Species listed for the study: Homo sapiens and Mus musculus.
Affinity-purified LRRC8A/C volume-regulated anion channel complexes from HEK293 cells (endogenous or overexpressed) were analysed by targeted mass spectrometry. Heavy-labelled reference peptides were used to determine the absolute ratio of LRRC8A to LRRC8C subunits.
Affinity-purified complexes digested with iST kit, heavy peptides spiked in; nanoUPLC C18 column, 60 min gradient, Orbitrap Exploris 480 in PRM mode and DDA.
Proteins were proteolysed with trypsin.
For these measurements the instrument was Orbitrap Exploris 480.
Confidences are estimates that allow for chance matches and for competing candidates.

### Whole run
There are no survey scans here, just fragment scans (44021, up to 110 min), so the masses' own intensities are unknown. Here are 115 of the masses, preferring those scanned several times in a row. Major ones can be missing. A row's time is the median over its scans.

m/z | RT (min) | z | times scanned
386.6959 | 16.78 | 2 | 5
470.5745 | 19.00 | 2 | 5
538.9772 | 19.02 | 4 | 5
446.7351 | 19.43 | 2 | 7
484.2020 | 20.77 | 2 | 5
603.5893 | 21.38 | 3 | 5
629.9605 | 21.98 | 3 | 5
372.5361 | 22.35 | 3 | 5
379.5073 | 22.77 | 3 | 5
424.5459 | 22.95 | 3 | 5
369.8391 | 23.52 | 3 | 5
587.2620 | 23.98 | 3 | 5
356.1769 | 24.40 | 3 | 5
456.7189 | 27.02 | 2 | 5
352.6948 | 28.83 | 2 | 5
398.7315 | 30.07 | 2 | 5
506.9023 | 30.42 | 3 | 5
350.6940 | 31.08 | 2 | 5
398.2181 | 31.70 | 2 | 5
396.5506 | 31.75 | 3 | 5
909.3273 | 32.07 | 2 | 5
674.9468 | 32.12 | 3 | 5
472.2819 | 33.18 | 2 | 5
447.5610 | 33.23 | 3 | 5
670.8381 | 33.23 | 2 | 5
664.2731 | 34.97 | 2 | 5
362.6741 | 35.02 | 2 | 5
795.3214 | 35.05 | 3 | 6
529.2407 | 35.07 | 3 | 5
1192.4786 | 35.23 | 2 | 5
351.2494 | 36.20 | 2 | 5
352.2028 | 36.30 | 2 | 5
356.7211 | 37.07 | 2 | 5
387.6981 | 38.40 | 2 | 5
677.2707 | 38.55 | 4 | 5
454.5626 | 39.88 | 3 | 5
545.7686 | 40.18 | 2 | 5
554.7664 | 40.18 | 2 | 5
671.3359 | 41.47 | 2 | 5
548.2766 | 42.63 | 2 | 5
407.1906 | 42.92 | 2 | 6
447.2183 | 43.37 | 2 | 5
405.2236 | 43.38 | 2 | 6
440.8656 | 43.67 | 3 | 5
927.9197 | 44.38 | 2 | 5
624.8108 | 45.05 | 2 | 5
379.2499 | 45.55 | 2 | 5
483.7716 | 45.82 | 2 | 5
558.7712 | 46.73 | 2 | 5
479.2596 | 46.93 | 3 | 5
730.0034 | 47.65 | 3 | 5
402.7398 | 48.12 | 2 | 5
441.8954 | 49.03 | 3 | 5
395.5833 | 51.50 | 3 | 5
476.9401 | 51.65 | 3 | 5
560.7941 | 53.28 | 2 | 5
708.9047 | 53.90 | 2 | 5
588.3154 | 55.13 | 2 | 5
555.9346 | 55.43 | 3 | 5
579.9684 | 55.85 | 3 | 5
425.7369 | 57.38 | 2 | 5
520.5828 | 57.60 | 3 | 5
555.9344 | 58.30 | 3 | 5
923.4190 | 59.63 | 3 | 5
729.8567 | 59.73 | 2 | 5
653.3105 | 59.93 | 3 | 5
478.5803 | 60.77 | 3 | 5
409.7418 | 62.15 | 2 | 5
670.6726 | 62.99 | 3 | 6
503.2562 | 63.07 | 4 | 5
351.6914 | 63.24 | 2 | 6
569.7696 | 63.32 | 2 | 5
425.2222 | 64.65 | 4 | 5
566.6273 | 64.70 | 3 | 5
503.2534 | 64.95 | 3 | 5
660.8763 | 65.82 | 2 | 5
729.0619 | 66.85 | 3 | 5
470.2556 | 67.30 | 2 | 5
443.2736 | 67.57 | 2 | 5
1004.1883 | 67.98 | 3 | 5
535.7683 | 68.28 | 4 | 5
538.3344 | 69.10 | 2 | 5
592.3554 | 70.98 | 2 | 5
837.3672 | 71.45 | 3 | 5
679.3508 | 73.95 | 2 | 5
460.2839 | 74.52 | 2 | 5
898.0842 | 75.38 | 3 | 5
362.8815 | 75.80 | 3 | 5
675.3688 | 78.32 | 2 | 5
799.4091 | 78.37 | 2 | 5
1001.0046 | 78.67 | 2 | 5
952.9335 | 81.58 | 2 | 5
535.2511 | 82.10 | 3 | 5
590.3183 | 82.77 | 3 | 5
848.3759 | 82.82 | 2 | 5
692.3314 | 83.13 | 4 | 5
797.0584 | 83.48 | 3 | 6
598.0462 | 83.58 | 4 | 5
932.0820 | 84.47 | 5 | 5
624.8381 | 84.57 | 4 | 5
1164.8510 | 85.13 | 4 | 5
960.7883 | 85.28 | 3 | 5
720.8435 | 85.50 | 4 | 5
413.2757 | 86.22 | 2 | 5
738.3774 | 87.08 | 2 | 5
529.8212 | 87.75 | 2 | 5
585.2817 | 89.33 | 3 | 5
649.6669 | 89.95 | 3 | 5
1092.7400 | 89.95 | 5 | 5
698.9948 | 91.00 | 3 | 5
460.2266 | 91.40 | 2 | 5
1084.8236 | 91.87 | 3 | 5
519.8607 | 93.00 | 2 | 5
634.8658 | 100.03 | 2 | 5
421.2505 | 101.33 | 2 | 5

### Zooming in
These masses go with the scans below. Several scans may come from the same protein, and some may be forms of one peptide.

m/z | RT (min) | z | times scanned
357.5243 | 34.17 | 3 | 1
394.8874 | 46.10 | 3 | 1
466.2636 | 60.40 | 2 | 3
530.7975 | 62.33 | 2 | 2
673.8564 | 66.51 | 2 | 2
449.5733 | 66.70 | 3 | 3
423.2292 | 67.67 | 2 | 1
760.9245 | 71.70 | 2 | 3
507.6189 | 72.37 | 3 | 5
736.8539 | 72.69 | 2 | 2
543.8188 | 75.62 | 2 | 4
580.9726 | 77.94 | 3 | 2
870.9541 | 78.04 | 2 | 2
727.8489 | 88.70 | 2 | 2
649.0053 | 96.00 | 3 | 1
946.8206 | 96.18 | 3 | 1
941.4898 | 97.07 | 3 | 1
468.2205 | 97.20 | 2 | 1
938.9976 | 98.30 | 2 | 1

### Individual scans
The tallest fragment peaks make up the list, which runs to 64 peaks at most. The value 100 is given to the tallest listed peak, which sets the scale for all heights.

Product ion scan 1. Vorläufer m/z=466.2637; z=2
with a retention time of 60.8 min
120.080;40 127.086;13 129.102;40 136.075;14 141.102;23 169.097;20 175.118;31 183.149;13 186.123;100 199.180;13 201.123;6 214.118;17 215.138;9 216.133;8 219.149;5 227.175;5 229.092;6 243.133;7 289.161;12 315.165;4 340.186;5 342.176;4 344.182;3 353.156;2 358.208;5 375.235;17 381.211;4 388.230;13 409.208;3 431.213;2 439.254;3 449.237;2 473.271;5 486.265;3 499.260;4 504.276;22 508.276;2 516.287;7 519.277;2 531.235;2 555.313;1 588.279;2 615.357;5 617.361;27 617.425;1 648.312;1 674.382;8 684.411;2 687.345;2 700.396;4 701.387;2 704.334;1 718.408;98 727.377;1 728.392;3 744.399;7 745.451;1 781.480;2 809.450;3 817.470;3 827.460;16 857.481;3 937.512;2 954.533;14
Assignments: 175.118 (y1), 186.123 (a2), 201.123 (int VT), 214.118 (b2), 215.138 (int TL), 243.133 (int LE), 315.165 (b3), 344.182 (int TLE), 358.208 (y3-NH3), 375.235 (y3), 431.213 (int TLES), 486.265 (y4-H2O), 504.276 (y4), 617.361 (y5), 700.396 (y6-H2O), 701.387 (y6-NH3), 718.408 (y6), 817.470 (y7)
Sequence: NVTLESLR, almost certain, 99%
Looks chimeric with: ILSKPIEVQVGGR/3 at m/z 465.95, with 227.175 (b2), 289.161 (y3), 388.230 (y4), 516.287 (y5), 615.357 (y6), 744.399 (y7), 781.480 (b7), 857.481 (y8), 954.533 (y9)

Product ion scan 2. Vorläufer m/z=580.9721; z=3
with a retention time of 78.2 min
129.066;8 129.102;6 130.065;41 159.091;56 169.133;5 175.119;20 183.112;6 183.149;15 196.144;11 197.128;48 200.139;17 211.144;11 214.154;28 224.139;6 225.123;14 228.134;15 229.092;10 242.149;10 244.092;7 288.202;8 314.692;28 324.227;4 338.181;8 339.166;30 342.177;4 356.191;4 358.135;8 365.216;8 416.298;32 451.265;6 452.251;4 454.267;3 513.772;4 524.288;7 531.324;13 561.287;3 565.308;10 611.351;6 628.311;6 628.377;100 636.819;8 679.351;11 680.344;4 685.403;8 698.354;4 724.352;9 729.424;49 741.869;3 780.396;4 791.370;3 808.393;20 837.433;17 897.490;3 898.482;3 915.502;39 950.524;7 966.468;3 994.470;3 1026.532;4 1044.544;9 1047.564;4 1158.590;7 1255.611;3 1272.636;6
Assignments: 159.091 (imm W), 175.119 (y1), 200.139 (y3-NH3++), 214.154 (a2), 224.139 (b2-H2O), 225.123 (b2-NH3), 228.134 (int LN), 229.092 (int NN), 242.149 (b2), 244.092 (int NE), 288.202 (y2), 314.692 (y5++), 338.181 (b3-H2O), 339.166 (b3-NH3), 342.177 (int NLN), 356.191 (b3), 358.135 (int NNE), 365.216 (y6++), 416.298 (y3), 451.265 (b4-H2O), 452.251 (b4-NH3), 454.267 (int PDKL), 513.772 (y8-H2O++), 531.324 (y4), 565.308 (b5-H2O), 611.351 (y5-NH3), 628.311 (y10-NH3++), 628.377 (y5), 636.819 (y10++), 679.351 (b6-H2O), 729.424 (y6), 741.869 (y12-NH3++), 808.393 (b7-H2O), 897.490 (y7-H2O), 898.482 (y7-NH3), 915.502 (y7), 994.470 (b8-H2O), 1026.532 (y8-H2O), 1044.544 (y8), 1158.590 (y9), 1255.611 (y10-NH3), 1272.636 (y10)
Sequence: QLNLNNEWTPDKLR, almost certain, 99%

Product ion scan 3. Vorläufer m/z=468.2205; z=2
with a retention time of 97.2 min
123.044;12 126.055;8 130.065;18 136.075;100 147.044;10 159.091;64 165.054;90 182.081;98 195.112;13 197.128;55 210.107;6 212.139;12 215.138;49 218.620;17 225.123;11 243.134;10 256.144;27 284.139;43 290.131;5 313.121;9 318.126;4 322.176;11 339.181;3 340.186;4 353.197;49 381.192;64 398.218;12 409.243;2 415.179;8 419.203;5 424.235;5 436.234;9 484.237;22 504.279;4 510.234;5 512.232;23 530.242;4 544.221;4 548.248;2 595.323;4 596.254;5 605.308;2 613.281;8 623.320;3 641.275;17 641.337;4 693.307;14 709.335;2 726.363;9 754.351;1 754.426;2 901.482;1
Assignments: 136.075 (imm Y), 159.091 (imm W), 182.081 (y1), 215.138 (a2), 225.123 (b2-H2O), 243.134 (b2), 313.121 (y2), 322.176 (b3-H2O), 340.186 (b3), 381.192 (int PPW), 415.179 (int PWM), 512.232 (int PPWM), 595.323 (a5), 596.254 (y4), 605.308 (b5-H2O), 623.320 (b5), 693.307 (y5), 726.363 (a6), 754.351 (b6)
Sequence: ELPPWMY, highly likely, 90%

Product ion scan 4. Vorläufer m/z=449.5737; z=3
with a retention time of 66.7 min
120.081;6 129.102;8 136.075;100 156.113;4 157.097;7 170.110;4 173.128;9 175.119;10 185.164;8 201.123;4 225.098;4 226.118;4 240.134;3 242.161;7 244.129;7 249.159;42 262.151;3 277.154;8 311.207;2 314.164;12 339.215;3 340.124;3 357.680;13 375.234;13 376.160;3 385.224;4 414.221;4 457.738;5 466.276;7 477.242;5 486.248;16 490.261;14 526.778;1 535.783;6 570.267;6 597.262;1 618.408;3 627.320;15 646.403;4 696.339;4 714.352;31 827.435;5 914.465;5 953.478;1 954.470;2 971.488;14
Assignments: 129.102 (int VG-CO), 136.075 (imm Y), 157.097 (int VG), 173.128 (int SL-CO), 175.119 (y1), 201.123 (int SL), 225.098 (int SH), 226.118 (int VGS-H2O), 244.129 (int VGS), 249.159 (a2), 262.151 (y2), 277.154 (b2), 314.164 (y5++), 340.124 (int SHD), 357.680 (y6++), 375.234 (y3), 414.221 (y7++), 457.738 (y8++), 477.242 (y9-H2O++), 486.248 (y9++), 490.261 (y4), 526.778 (y10-H2O++), 535.783 (y10++), 627.320 (y5), 696.339 (y6-H2O), 714.352 (y6), 827.435 (y7), 914.465 (y8), 953.478 (y9-H2O), 954.470 (b9-H2O), 971.488 (y9)
Sequence: YLVGSLSHDISR, almost certain, 99%

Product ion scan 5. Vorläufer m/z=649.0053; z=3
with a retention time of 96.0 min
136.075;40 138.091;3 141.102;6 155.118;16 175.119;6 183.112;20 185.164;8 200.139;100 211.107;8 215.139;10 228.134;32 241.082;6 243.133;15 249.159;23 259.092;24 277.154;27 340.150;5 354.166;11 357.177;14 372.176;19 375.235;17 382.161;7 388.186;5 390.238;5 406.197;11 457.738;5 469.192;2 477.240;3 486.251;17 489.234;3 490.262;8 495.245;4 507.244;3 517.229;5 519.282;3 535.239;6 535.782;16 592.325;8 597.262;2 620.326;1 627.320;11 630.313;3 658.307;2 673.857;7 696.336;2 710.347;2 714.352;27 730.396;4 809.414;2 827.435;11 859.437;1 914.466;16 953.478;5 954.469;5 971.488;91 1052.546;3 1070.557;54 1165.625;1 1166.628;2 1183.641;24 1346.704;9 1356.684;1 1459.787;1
Against scan 4, this peptide measures about 598.29 Da heavier. Shared peaks include scan 4's y5, y6, y7, y8, y8++, y9, y9++ and y10++.
Assignments: 136.075 (imm Y), 175.119 (y1), 200.139 (a2), 211.107 (b2-NH3), 215.139 (int LE-CO), 228.134 (b2), 241.082 (int EE-H2O), 243.133 (int LE), 249.159 (int LY-CO), 259.092 (int EE), 277.154 (int LY), 340.150 (b3-NH3), 354.166 (int LEE-H2O), 357.177 (b3), 372.176 (int LEE), 375.235 (y3), 388.186 (int ELY-H2O), 390.238 (int LYL), 406.197 (int ELY), 457.738 (y8++), 469.192 (b4-NH3), 477.240 (y9-H2O++), 486.251 (y9++), 490.262 (y4), 519.282 (int ELYL), 535.239 (int EELY), 535.782 (y10++), 592.325 (y11++), 627.320 (y5), 673.857 (y12++), 696.336 (y6-H2O), 714.352 (y6), 730.396 (y13++), 827.435 (y7), 859.437 (y15++), 914.466 (y8), 953.478 (y9-H2O), 954.469 (y9-NH3), 971.488 (y9), 1052.546 (y10-H2O), 1070.557 (y10), 1165.625 (y11-H2O), 1166.628 (y11-H2O isotope), 1183.641 (y11), 1346.704 (y12), 1459.787 (y13)
Sequence: NLEELYLVGSLSHDISR, almost certain, 99%

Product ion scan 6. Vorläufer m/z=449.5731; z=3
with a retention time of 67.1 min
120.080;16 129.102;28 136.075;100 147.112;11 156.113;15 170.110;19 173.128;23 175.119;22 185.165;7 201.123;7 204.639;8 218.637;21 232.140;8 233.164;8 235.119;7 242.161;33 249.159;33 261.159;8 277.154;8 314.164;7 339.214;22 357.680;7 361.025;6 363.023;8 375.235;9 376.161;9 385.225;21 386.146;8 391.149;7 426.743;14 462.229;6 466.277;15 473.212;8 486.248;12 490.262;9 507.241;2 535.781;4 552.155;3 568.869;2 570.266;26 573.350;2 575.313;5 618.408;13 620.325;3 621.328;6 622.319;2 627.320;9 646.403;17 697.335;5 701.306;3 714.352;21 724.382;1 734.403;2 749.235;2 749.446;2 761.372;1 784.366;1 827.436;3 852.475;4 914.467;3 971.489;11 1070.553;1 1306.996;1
The same precursor as scan 4 and at about the same time. Recurring here: scan 4's y5++, y6, y6++, y7, y8, y9, y9++ and y10++.
Assignments: 136.075 (imm Y), 175.119 (y1), 249.159 (a2), 277.154 (b2), 314.164 (y5++), 357.680 (y6++), 375.235 (y3), 486.248 (y9++), 490.262 (y4), 535.781 (y10++), 627.320 (y5), 714.352 (y6), 827.436 (y7), 914.467 (y8), 971.489 (y9), 1070.553 (y10)
Sequence: YLVGSLSHDISR, almost certain, 99%

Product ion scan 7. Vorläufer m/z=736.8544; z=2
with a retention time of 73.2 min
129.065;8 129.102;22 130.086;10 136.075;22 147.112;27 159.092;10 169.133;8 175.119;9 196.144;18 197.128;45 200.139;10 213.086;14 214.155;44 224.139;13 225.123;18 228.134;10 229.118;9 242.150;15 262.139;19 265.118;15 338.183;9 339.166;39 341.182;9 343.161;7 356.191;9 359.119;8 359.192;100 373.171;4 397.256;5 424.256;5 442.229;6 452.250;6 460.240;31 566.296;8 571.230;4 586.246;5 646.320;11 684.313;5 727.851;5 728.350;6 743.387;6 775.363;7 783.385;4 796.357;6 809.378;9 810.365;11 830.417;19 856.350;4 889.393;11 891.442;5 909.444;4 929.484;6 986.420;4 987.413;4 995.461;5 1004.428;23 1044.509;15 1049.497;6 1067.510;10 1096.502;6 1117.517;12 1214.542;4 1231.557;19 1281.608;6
Relative to scan 2, the neutral mass is about 268.20 Da lighter. Shared peaks include that scan's b2 and b3. Moved by the same mass: scan 2's y10 to 1004.428 (y8 here).
Assignments: 129.102 (y1-H2O), 130.086 (y1-NH3), 147.112 (y1), 159.092 (imm W), 200.139 (int LN-CO), 213.086 (int PD), 214.155 (a2), 224.139 (b2-H2O), 225.123 (b2-NH3), 228.134 (int LN), 229.118 (int LN[Deamidated]), 242.150 (b2), 262.139 (y2), 338.183 (b3-H2O), 339.166 (b3-NH3), 341.182 (y3-H2O), 343.161 (int NLN[Deamidated]), 356.191 (b3), 359.119 (int N[Deamidated]NE), 359.192 (y3), 442.229 (y4-H2O), 452.250 (b4-NH3), 460.240 (y4), 566.296 (b5-H2O), 646.320 (y5), 727.851 (precursor-H2O++), 728.350 (precursor-H2O++ isotope), 775.363 (y6), 809.378 (b7-H2O), 810.365 (b7-NH3), 986.420 (y8-H2O), 987.413 (y8-NH3), 995.461 (b8-H2O), 1004.428 (y8), 1096.502 (b9-H2O), 1117.517 (y9), 1214.542 (y10-NH3), 1231.557 (y10)
Sequence: QLNLN[Deamidated]NEWTPDK, highly likely, 85% or QLNLNN[Deamidated]EWTPDK, less likely, 15%

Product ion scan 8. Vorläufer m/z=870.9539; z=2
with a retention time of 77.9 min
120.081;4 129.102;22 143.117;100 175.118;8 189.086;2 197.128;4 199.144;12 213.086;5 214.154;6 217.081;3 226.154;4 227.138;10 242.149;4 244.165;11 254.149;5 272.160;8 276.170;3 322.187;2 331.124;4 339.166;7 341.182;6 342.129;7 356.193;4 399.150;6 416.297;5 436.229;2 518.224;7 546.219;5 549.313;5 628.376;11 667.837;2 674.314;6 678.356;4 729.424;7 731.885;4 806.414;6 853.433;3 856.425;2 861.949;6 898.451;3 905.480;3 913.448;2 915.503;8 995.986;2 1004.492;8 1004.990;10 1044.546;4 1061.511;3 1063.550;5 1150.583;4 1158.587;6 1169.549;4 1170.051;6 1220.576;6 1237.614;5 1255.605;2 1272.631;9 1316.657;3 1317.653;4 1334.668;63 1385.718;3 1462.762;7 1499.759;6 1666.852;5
The same neutral mass as scan 2, in a different charge state and at about the same time. Shared peaks include scan 2's y1, y3, y5, y6, y7, y8, y9 and y10.
Assignments: 175.118 (y1), 214.154 (a2), 242.149 (b2), 339.166 (b3-NH3), 356.193 (b3), 416.297 (y3), 628.376 (y5), 729.424 (y6), 861.949 (precursor-H2O++), 915.503 (y7), 1044.546 (y8), 1158.587 (y9), 1255.605 (y10-NH3), 1272.631 (y10), 1385.718 (y11), 1499.759 (y12)
Sequence: QLNLNNEWTPDKLR, almost certain, 99%

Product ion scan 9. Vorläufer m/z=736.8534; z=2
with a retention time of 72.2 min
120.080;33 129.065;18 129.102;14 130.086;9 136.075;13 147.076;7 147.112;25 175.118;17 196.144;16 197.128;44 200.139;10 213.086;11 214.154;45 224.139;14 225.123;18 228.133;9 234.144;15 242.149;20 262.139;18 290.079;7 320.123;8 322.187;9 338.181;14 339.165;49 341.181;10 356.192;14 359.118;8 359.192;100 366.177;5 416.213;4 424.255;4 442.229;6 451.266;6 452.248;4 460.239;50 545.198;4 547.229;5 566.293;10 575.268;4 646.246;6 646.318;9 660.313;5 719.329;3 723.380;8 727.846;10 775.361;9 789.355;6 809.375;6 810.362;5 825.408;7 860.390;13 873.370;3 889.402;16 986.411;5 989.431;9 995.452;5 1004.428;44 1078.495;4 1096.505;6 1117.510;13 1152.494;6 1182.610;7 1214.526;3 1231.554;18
The same precursor as scan 7. Shared peaks include that scan's y2, y3, y4, y5, y6, y8, y9 and y10.
Assignments: 129.102 (y1-H2O), 130.086 (y1-NH3), 147.112 (y1), 200.139 (int LN-CO), 213.086 (int PD), 214.154 (a2), 224.139 (b2-H2O), 225.123 (b2-NH3), 228.133 (int LN), 242.149 (b2), 262.139 (y2), 338.181 (b3-H2O), 339.165 (b3-NH3), 341.181 (y3-H2O), 356.192 (b3), 359.118 (int N[Deamidated]NE), 359.192 (y3), 442.229 (y4-H2O), 451.266 (b4-H2O), 452.248 (b4-NH3), 460.239 (y4), 545.198 (int N[Deamidated]NEW), 566.293 (b5-H2O), 646.318 (y5), 727.846 (precursor-H2O++), 775.361 (y6), 809.375 (b7-H2O), 810.362 (b7-NH3), 889.402 (y7), 986.411 (y8-H2O), 995.452 (b8-H2O), 1004.428 (y8), 1096.505 (b9-H2O), 1117.510 (y9), 1214.526 (y10-NH3), 1231.554 (y10)
Sequence: QLNLN[Deamidated]NEWTPDK, almost certain, 98%

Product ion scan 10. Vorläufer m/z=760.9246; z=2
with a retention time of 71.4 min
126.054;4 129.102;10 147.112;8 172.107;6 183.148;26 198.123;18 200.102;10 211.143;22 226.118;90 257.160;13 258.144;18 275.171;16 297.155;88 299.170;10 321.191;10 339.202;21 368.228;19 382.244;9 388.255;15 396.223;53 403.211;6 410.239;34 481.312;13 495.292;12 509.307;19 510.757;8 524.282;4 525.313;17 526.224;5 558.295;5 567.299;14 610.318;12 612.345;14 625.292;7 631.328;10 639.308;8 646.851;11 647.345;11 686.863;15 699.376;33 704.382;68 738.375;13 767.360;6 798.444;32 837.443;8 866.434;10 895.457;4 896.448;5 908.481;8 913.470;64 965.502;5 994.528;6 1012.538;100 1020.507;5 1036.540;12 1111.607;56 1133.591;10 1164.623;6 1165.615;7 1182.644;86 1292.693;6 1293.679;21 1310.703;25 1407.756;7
Assignments: 129.102 (y1-H2O), 147.112 (y1), 172.107 (int QA-CO), 183.148 (a2), 198.123 (int PQ-CO), 200.102 (int QA), 211.143 (b2), 226.118 (int PQ), 257.160 (y2-H2O), 258.144 (y2-NH3), 275.171 (y2), 297.155 (int PQA), 299.170 (int QAV), 321.191 (b3-H2O), 339.202 (b3), 382.244 (a4), 388.255 (y3), 396.223 (int PQAV), 410.239 (b4), 481.312 (a5), 495.292 (int PQAVV), 509.307 (b5), 525.313 (y4), 558.295 (b11-H2O++), 567.299 (b11++), 610.318 (int PQAVVD), 612.345 (y5), 646.851 (y12-H2O++), 647.345 (y12-NH3++), 699.376 (y6), 704.382 (y13++), 798.444 (y7), 895.457 (y8-H2O), 896.448 (y8-NH3), 913.470 (y8), 994.528 (y9-H2O), 1012.538 (y9), 1111.607 (y10), 1133.591 (b11), 1164.623 (y11-H2O), 1165.615 (y11-NH3), 1182.644 (y11), 1292.693 (y12-H2O), 1293.679 (y12-NH3), 1310.703 (y12), 1407.756 (y13)
Sequence: IPQAVVDVSSHLQK, almost certain, 99%

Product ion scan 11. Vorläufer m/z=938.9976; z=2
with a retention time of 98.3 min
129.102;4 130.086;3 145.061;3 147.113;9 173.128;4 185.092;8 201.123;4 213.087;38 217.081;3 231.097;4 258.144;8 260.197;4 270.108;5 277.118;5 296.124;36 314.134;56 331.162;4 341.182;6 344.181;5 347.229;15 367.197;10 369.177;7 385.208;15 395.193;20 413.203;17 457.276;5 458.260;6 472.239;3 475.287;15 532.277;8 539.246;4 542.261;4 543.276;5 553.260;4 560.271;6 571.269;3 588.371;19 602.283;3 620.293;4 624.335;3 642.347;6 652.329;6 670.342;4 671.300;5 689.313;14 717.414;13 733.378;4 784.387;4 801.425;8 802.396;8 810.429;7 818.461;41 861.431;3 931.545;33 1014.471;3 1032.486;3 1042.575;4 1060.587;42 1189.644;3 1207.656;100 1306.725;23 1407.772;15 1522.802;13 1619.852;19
Assignments: 129.102 (y1-H2O), 130.086 (y1-NH3), 145.061 (b2), 147.113 (y1), 173.128 (int TV-CO), 185.092 (int PD-CO), 201.123 (int TV), 213.087 (int PD), 217.081 (int DT), 231.097 (int TE), 258.144 (b3), 260.197 (y2), 277.118 (int FE), 296.124 (int PDT-H2O), 314.134 (int PDT), 344.181 (int EIT), 347.229 (y3), 413.203 (int PDTV), 457.276 (y4-H2O), 458.260 (y4-NH3), 472.239 (int TELQ), 475.287 (y4), 543.276 (a6), 553.260 (b6-H2O), 560.271 (int PDTVF), 571.269 (b6), 588.371 (y5), 642.347 (a7), 652.329 (b7-H2O), 670.342 (b7), 689.313 (int PDTVFE), 717.414 (y6), 810.429 (y14++), 818.461 (y7), 931.545 (y8), 1042.575 (y9-H2O), 1060.587 (y9), 1189.644 (y10-H2O), 1207.656 (y10), 1306.725 (y11), 1407.772 (y12), 1522.802 (y13), 1619.852 (y14)
Sequence: SGLPDTVFEITELQSLK, almost certain, 99%

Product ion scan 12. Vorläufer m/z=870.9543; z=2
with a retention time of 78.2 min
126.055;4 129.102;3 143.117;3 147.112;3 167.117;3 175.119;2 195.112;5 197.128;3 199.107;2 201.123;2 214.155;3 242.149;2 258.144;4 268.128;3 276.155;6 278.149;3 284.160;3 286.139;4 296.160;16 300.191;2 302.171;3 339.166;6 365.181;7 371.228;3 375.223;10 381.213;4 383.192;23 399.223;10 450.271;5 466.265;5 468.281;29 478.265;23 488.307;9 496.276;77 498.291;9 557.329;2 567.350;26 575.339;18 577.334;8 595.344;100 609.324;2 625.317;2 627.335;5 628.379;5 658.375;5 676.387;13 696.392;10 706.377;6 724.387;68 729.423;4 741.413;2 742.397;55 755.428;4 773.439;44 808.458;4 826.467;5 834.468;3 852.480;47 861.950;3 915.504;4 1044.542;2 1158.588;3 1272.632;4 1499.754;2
The same neutral mass as scan 2, at another charge and at about the same time. Recurring here: scan 2's b2, y1, y5, y6, y7, y8, y9 and y10.
Assignments: 175.119 (y1), 214.155 (a2), 242.149 (b2), 339.166 (b3-NH3), 628.379 (y5), 729.423 (y6), 861.950 (precursor-H2O++), 915.504 (y7), 1044.542 (y8), 1158.588 (y9), 1272.632 (y10), 1499.754 (y12)
Sequence: QLNLNNEWTPDKLR, highly likely, 90%

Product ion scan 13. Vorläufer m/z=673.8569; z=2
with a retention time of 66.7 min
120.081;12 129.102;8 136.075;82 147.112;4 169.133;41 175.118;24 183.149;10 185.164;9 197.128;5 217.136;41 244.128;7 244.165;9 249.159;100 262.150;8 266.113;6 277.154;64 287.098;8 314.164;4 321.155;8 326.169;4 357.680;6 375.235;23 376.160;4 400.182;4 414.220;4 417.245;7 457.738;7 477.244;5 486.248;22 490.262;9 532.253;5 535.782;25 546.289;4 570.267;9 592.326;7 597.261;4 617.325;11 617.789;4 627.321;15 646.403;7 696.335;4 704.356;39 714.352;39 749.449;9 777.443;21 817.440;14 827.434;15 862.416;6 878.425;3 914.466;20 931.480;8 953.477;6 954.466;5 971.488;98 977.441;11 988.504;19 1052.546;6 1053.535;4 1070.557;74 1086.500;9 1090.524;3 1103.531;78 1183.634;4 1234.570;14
Same neutral mass as scan 4, in a different charge state and at about the same time. Shared peaks include that scan's y6++, y7, y7++, y8, y8++, y9, y9++ and y10++.
Assignments: 136.075 (imm Y), 175.118 (y1), 244.128 (int VGS), 249.159 (a2), 262.150 (y2), 277.154 (b2), 357.680 (y6++), 375.235 (y3), 414.220 (y7++), 457.738 (y8++), 477.244 (y9-H2O++), 486.248 (y9++), 490.262 (y4), 535.782 (y10++), 592.326 (y11++), 627.321 (y5), 696.335 (y6-H2O), 714.352 (y6), 827.434 (y7), 914.466 (y8), 953.477 (y9-H2O), 954.466 (b9-H2O), 971.488 (y9), 1052.546 (y10-H2O), 1053.535 (y10-NH3), 1070.557 (y10), 1183.634 (y11)
Sequence: YLVGSLSHDISR, almost certain, 99%

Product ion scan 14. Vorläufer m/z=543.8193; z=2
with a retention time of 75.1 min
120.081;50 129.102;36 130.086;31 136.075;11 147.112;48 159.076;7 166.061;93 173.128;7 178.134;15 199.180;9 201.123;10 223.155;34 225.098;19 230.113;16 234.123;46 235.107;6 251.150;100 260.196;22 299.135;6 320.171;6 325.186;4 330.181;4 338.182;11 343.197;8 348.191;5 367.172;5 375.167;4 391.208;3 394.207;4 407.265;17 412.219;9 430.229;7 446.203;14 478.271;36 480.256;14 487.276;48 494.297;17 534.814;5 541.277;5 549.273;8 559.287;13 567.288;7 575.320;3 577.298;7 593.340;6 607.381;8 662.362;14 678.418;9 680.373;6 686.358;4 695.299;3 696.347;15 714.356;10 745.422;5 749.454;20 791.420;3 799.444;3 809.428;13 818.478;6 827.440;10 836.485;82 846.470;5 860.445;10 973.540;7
Assignments: 120.081 (imm F), 129.102 (y1-H2O), 130.086 (y1-NH3), 147.112 (y1), 159.076 (int SA), 173.128 (int LS-CO), 201.123 (int LS), 223.155 (a2), 225.098 (int HS), 230.113 (int SAA), 235.107 (int SF), 251.150 (b2), 260.196 (y2), 320.171 (b3-H2O), 330.181 (int LSF-H2O), 338.182 (b3), 343.197 (int SAAL), 348.191 (int LSF), 367.172 (int HSAA), 391.208 (b4-H2O), 407.265 (y3), 478.271 (y9-H2O++), 480.256 (b5), 487.276 (y9++), 494.297 (y4), 534.814 (precursor-H2O++), 593.340 (b6), 607.381 (y5), 662.362 (b7-H2O), 678.418 (y6), 680.373 (b7), 749.454 (y7), 799.444 (a8), 809.428 (b8-H2O), 818.478 (y8-H2O), 827.440 (b8), 836.485 (y8), 973.540 (y9)
Sequence: IHSAALSFLK, almost certain, 99%

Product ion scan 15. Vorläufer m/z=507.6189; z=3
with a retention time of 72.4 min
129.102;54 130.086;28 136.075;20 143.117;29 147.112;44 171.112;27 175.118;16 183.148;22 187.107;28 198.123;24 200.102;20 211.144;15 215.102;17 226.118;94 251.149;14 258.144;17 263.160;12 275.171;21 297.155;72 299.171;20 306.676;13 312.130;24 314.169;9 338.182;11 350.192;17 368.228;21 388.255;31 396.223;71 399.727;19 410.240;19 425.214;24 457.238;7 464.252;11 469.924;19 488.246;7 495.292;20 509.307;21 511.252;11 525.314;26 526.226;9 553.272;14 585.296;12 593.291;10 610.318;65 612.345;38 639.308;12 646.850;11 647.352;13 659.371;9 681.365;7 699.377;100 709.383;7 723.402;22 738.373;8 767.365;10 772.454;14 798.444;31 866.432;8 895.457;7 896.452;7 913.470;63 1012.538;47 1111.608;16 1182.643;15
Same neutral mass as scan 10, at another charge. Recurring here: scan 10's y4, y5, y6, y7, y8, y9, y10 and y11.
Assignments: 129.102 (y1-H2O), 130.086 (y1-NH3), 143.117 (int AV-CO), 147.112 (y1), 171.112 (int AV), 183.148 (a2), 187.107 (int VS), 198.123 (int PQ-CO), 200.102 (int QA), 211.144 (b2), 215.102 (int VD), 226.118 (int PQ), 251.149 (int HL), 258.144 (y2-NH3), 263.160 (y4++), 275.171 (y2), 297.155 (int PQA), 299.171 (int QAV), 306.676 (y5++), 312.130 (int SSH), 314.169 (int VVD), 338.182 (int SHL), 350.192 (y6++), 388.255 (y3), 396.223 (int PQAV), 399.727 (y7++), 410.240 (b4), 425.214 (int SSHL), 457.238 (y8++), 469.924 (y13+++), 495.292 (int PQAVV), 509.307 (b5), 525.314 (y4), 610.318 (int PQAVVD), 612.345 (y5), 646.850 (y12-H2O++), 647.352 (y12-H2O++ isotope), 681.365 (y6-H2O), 699.377 (y6), 723.402 (b7), 798.444 (y7), 895.457 (y8-H2O), 896.452 (y8-NH3), 913.470 (y8), 1012.538 (y9), 1111.608 (y10), 1182.643 (y11)
Sequence: IPQAVVDVSSHLQK, almost certain, 99%

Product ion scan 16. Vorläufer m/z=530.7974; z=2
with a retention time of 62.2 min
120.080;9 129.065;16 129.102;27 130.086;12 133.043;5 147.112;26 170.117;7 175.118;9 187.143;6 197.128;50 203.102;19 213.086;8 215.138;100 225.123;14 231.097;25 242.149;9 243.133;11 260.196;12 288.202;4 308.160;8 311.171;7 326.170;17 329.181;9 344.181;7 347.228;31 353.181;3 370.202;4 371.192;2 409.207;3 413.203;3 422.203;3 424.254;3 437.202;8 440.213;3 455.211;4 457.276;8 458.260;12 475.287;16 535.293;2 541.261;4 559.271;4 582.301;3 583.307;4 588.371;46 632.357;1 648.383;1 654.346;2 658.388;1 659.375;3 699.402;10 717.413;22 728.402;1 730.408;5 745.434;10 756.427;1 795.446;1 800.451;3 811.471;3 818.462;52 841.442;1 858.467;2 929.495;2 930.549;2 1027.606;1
Relative to scan 11, this peptide measures about 816.40 Da lighter. The peaks in common include scan 11's y1, y2, y3, y4, y5, y6 and y7.
Assignments: 129.102 (y1-H2O), 130.086 (y1-NH3), 147.112 (y1), 203.102 (int TE-CO), 213.086 (int TE-H2O), 215.138 (a2), 225.123 (b2-H2O), 231.097 (int TE), 242.149 (int LQ), 243.133 (b2), 260.196 (y2), 311.171 (int LQS-H2O), 326.170 (b3-H2O), 329.181 (int LQS), 344.181 (b3), 347.228 (y3), 353.181 (int ELQ-H2O), 371.192 (int ELQ), 455.211 (b4-H2O), 457.276 (y4-H2O), 458.260 (y4-NH3), 475.287 (y4), 588.371 (y5), 699.402 (y6-H2O), 717.413 (y6), 800.451 (y7-H2O), 818.462 (y7)
Sequence: EITELQSLK, almost certain, 99%

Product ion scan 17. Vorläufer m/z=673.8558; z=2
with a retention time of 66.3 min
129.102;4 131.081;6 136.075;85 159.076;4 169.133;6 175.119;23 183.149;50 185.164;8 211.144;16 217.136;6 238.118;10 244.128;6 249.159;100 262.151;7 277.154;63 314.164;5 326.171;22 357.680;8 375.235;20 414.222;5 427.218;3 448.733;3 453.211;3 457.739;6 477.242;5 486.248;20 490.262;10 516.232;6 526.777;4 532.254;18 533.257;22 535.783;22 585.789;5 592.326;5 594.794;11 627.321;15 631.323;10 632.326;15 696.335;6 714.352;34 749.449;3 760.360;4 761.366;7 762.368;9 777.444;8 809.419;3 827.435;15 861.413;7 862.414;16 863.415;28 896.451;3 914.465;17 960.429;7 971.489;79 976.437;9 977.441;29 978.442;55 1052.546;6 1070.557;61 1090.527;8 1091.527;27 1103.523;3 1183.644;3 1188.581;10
Same neutral mass as scan 6, at another charge. The peaks in common include that scan's y6, y6++, y7, y8, y9, y9++, y10 and y10++.
Assignments: 136.075 (imm Y), 175.119 (y1), 244.128 (int VGS), 249.159 (a2), 262.151 (y2), 277.154 (b2), 357.680 (y6++), 375.235 (y3), 414.222 (y7++), 448.733 (y8-H2O++), 453.211 (int LSHD), 457.739 (y8++), 477.242 (y9-H2O++), 486.248 (y9++), 490.262 (y4), 526.777 (y10-H2O++), 535.783 (y10++), 592.326 (y11++), 627.321 (y5), 714.352 (y6), 809.419 (y7-H2O), 827.435 (y7), 896.451 (y8-H2O), 914.465 (y8), 971.489 (y9), 1052.546 (y10-H2O), 1070.557 (y10), 1183.644 (y11)
Sequence: YLVGSLSHDISR, almost certain, 99%

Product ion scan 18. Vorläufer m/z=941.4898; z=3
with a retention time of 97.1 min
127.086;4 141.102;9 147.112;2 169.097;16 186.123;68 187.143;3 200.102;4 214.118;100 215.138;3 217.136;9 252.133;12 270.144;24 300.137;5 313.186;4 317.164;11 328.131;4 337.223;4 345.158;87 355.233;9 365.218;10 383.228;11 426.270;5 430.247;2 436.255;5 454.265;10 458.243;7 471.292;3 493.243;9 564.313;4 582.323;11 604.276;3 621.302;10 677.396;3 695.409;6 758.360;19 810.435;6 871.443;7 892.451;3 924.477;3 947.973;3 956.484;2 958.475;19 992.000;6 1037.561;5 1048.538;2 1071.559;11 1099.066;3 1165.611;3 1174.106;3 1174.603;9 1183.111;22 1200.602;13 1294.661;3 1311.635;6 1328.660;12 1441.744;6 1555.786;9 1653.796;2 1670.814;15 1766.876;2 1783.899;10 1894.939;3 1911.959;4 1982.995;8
Assignments: 141.102 (int PA-CO), 147.112 (y1), 169.097 (int PA), 186.123 (a2), 187.143 (int TI-CO), 200.102 (int AQ), 214.118 (b2), 215.138 (int TI), 252.133 (int PAT-H2O), 270.144 (int PAT), 313.186 (int IAQ), 317.164 (a3), 328.131 (b3-NH3), 345.158 (b3), 383.228 (int IPAT), 426.270 (int IAQL), 430.247 (a4), 454.265 (int PATIA), 458.243 (b4), 493.243 (y4), 582.323 (int PATIAQ), 604.276 (y5-NH3), 621.302 (y5), 758.360 (y6), 871.443 (y7), 892.451 (y15++), 947.973 (y16-NH3++), 956.484 (y16++), 958.475 (y8), 992.000 (y17++), 1048.538 (y18++), 1071.559 (y9), 1099.066 (y19++), 1165.611 (b21++), 1174.106 (y21-H2O++), 1174.603 (y21-NH3++), 1183.111 (y21++), 1200.602 (y10), 1311.635 (y11-NH3), 1328.660 (y11), 1441.744 (y12), 1555.786 (y13), 1653.796 (y14-NH3), 1670.814 (y14), 1766.876 (y15-NH3), 1783.899 (y15), 1894.939 (y16-NH3), 1911.959 (y16), 1982.995 (y17)
Sequence: NVMIPATIAQLDNLQELSLHQC[Carbamidomethyl]SVK, almost certain, 99%

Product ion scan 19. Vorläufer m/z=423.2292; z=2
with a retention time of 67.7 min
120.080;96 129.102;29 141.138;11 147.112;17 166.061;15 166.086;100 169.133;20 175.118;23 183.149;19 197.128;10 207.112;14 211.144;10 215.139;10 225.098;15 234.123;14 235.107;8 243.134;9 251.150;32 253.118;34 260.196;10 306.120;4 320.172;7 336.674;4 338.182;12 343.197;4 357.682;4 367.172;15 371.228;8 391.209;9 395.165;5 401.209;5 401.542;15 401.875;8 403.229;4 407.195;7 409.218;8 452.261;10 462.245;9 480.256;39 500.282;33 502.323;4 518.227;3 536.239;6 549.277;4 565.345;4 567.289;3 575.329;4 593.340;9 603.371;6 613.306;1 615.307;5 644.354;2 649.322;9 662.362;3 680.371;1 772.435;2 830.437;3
Relative to scan 14, the neutral mass is about 241.18 Da lighter. The peaks in common include that scan's b2, b3, b5, b6 and b7. Shifted by that mass: scan 14's y3 to 166.086 (y1 here), y4 to 253.118 (y2 here).
Assignments: 120.080 (imm F), 166.086 (y1), 225.098 (int HS), 235.107 (y2-H2O), 251.150 (b2), 253.118 (y2), 320.172 (b3-H2O), 338.182 (b3), 343.197 (int SAAL), 357.682 (y7-H2O++), 367.172 (int HSAA), 391.209 (b4-H2O), 409.218 (b4), 452.261 (a5), 462.245 (b5-H2O), 480.256 (b5), 565.345 (a6), 575.329 (b6-H2O), 593.340 (b6), 662.362 (b7-H2O), 680.371 (b7)
Sequence: IHSAALSF, almost certain, 99%

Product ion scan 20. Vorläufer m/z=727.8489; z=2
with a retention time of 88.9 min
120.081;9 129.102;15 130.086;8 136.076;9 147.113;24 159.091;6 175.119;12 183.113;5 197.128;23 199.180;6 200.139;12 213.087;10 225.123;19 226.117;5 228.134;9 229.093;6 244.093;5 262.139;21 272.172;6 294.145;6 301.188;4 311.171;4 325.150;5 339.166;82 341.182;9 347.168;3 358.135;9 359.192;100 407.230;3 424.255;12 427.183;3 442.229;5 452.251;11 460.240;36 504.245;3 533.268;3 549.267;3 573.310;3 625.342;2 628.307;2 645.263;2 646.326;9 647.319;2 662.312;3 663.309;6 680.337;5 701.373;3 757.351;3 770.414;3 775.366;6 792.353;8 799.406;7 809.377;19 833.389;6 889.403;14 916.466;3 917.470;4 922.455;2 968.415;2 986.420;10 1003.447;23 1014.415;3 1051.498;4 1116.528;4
Relative to scan 9, the neutral mass is about 18.01 Da lighter. Recurring here: that scan's y1, y2, y3, y4, y5, y6 and y7.
Assignments: 129.102 (y1-H2O), 130.086 (y1-NH3), 147.113 (y1), 159.091 (imm W), 197.128 (a2), 200.139 (int LN-CO), 213.087 (int PD), 225.123 (b2), 228.134 (int LN), 229.093 (int NN), 244.093 (int NE), 262.139 (y2), 311.171 (a3), 339.166 (b3), 341.182 (y3-H2O), 358.135 (int NNE), 359.192 (y3), 424.255 (a4), 442.229 (y4-H2O), 452.251 (b4), 460.240 (y4), 549.267 (b5-NH3), 628.307 (y5-H2O), 646.326 (y5), 663.309 (b6-NH3), 680.337 (b6), 757.351 (y6-H2O), 775.366 (y6), 792.353 (b7-NH3), 809.377 (b7), 889.403 (y7), 986.420 (y8-NH3), 1003.447 (y8), 1116.528 (y9)
Sequence: [Gln->pyro-Glu]-QLNLNNEWTPDK, almost certain, 99%

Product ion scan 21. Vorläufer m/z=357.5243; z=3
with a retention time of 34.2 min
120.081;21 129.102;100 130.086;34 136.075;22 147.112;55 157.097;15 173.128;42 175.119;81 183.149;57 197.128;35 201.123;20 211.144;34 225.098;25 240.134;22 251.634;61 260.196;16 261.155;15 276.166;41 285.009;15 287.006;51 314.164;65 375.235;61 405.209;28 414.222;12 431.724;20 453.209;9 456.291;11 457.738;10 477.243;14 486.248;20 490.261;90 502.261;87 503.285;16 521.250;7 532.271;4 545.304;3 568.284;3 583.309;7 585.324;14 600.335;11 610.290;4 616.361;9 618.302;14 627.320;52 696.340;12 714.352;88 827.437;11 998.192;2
Against scan 17, the neutral mass is about 276.15 Da lighter. Recurring here: that scan's y3, y4, y5, y6, y7, y7++, y8++ and y9++.
Assignments: 129.102 (a2), 157.097 (b2), 173.128 (int SL-CO), 175.119 (y1), 201.123 (int SL), 225.098 (int SH), 314.164 (y5++), 375.235 (y3), 405.209 (b8++), 414.222 (y7++), 453.209 (int LSHD), 457.738 (y8++), 477.243 (y9-H2O++), 486.248 (y9++), 490.261 (y4), 610.290 (y5-NH3), 627.320 (y5), 714.352 (y6), 827.437 (y7)
Sequence: VGSLSHDISR, almost certain, 99%

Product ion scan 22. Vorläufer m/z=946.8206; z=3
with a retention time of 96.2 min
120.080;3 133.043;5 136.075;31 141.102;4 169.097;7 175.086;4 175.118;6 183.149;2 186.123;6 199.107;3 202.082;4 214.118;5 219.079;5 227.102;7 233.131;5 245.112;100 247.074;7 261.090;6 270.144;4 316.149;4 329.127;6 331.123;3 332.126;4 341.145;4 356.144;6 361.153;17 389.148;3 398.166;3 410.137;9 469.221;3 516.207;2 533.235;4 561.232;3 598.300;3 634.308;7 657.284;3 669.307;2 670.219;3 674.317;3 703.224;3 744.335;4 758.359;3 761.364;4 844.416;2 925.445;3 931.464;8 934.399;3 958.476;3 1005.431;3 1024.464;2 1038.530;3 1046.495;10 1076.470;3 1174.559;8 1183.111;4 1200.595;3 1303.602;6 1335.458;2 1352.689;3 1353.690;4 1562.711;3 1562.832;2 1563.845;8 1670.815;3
Relative to scan 18, the neutral mass is about 15.99 Da heavier. Shared peaks include scan 18's b2, y6, y8, y10, y14 and y21++. Moved by the same mass: scan 18's b3 to 361.153.
Assignments: 133.043 (imm C(cam)), 186.123 (a2), 214.118 (b2), 361.153 (b3), 758.359 (y6), 958.476 (y8), 1038.530 (b10-NH3), 1183.111 (y21++), 1200.595 (y10), 1353.690 (y24-H2O++), 1670.815 (y14)
Sequence: NVM[Oxidation]IPATIAQLDNLQELSLHQC[Carbamidomethyl]SVK, highly likely, 90%

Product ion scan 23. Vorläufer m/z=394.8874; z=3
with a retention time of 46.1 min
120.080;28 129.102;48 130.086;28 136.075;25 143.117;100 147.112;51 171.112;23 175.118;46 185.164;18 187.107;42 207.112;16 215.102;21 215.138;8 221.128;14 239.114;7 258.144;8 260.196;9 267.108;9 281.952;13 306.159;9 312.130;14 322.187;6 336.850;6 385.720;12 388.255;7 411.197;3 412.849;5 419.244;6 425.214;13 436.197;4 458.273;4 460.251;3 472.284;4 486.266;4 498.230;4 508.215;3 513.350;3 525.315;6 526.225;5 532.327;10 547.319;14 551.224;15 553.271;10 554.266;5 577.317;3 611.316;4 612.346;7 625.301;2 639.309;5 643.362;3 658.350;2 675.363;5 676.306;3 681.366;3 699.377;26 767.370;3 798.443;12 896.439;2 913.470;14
Compared with scan 10, the neutral mass is about 338.19 Da lighter. Recurring here: scan 10's y1, y3, y4, y5, y6, y7 and y8. Shifted by that mass: scan 10's b5 to 171.112 (b2 here).
Assignments: 129.102 (y1-H2O), 130.086 (y1-NH3), 143.117 (a2), 147.112 (y1), 171.112 (b2), 258.144 (y2-NH3), 312.130 (int SSH), 388.255 (y3), 411.197 (int VSSH), 425.214 (int SSHL), 525.315 (y4), 612.346 (y5), 681.366 (y6-H2O), 699.377 (y6), 798.443 (y7), 896.439 (y8-NH3), 913.470 (y8)
Sequence: AVVDVSSHLQK, almost certain, 99%

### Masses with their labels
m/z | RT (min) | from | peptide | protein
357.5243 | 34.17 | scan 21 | VGSLSHDISR | LRRC8C
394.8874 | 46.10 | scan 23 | AVVDVSSHLQK | LRRC8C
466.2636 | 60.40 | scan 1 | NVTLESLR | LRRC8C
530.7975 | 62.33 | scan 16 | EITELQSLK | LRRC8C
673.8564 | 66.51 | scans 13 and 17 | YLVGSLSHDISR | LRRC8C
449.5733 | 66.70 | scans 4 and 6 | YLVGSLSHDISR | LRRC8C
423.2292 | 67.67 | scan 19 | IHSAALSF | LRRC8C
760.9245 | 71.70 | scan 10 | IPQAVVDVSSHLQK | LRRC8C
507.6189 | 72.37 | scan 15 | IPQAVVDVSSHLQK | LRRC8C
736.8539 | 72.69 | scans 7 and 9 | QLNLN[Deamidated]NEWTPDK | LRRC8C
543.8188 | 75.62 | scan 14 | IHSAALSFLK | LRRC8C
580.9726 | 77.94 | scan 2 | QLNLNNEWTPDKLR | LRRC8C
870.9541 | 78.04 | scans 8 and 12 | QLNLNNEWTPDKLR | LRRC8C
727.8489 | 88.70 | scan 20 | [Gln->pyro-Glu]-QLNLNNEWTPDK | LRRC8C
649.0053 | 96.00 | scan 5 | NLEELYLVGSLSHDISR | LRRC8C
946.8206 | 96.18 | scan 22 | NVM[Oxidation]IPATIAQLDNLQELSLHQC[Carbamidomethyl]SVK | LRRC8C
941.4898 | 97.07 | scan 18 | NVMIPATIAQLDNLQELSLHQC[Carbamidomethyl]SVK | LRRC8C
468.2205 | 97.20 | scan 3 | ELPPWMY | LRRC8C
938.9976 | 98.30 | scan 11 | SGLPDTVFEITELQSLK | LRRC8C

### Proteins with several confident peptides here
- Scans 1, 2, 3, 4, 5, 6, 7, 8, 9, 10, 11, 12, 13, 14, 15, 16, 17, 18, 19, 20, 21, 22 and 23: 14 peptides of Volume-regulated anion channel subunit LRRC8C (LRRC8C, Q8TDW0). These scans cover residues 402-415, 434-450, 456-490, 505-511, 515-539 and 556-569 of its 803 residues.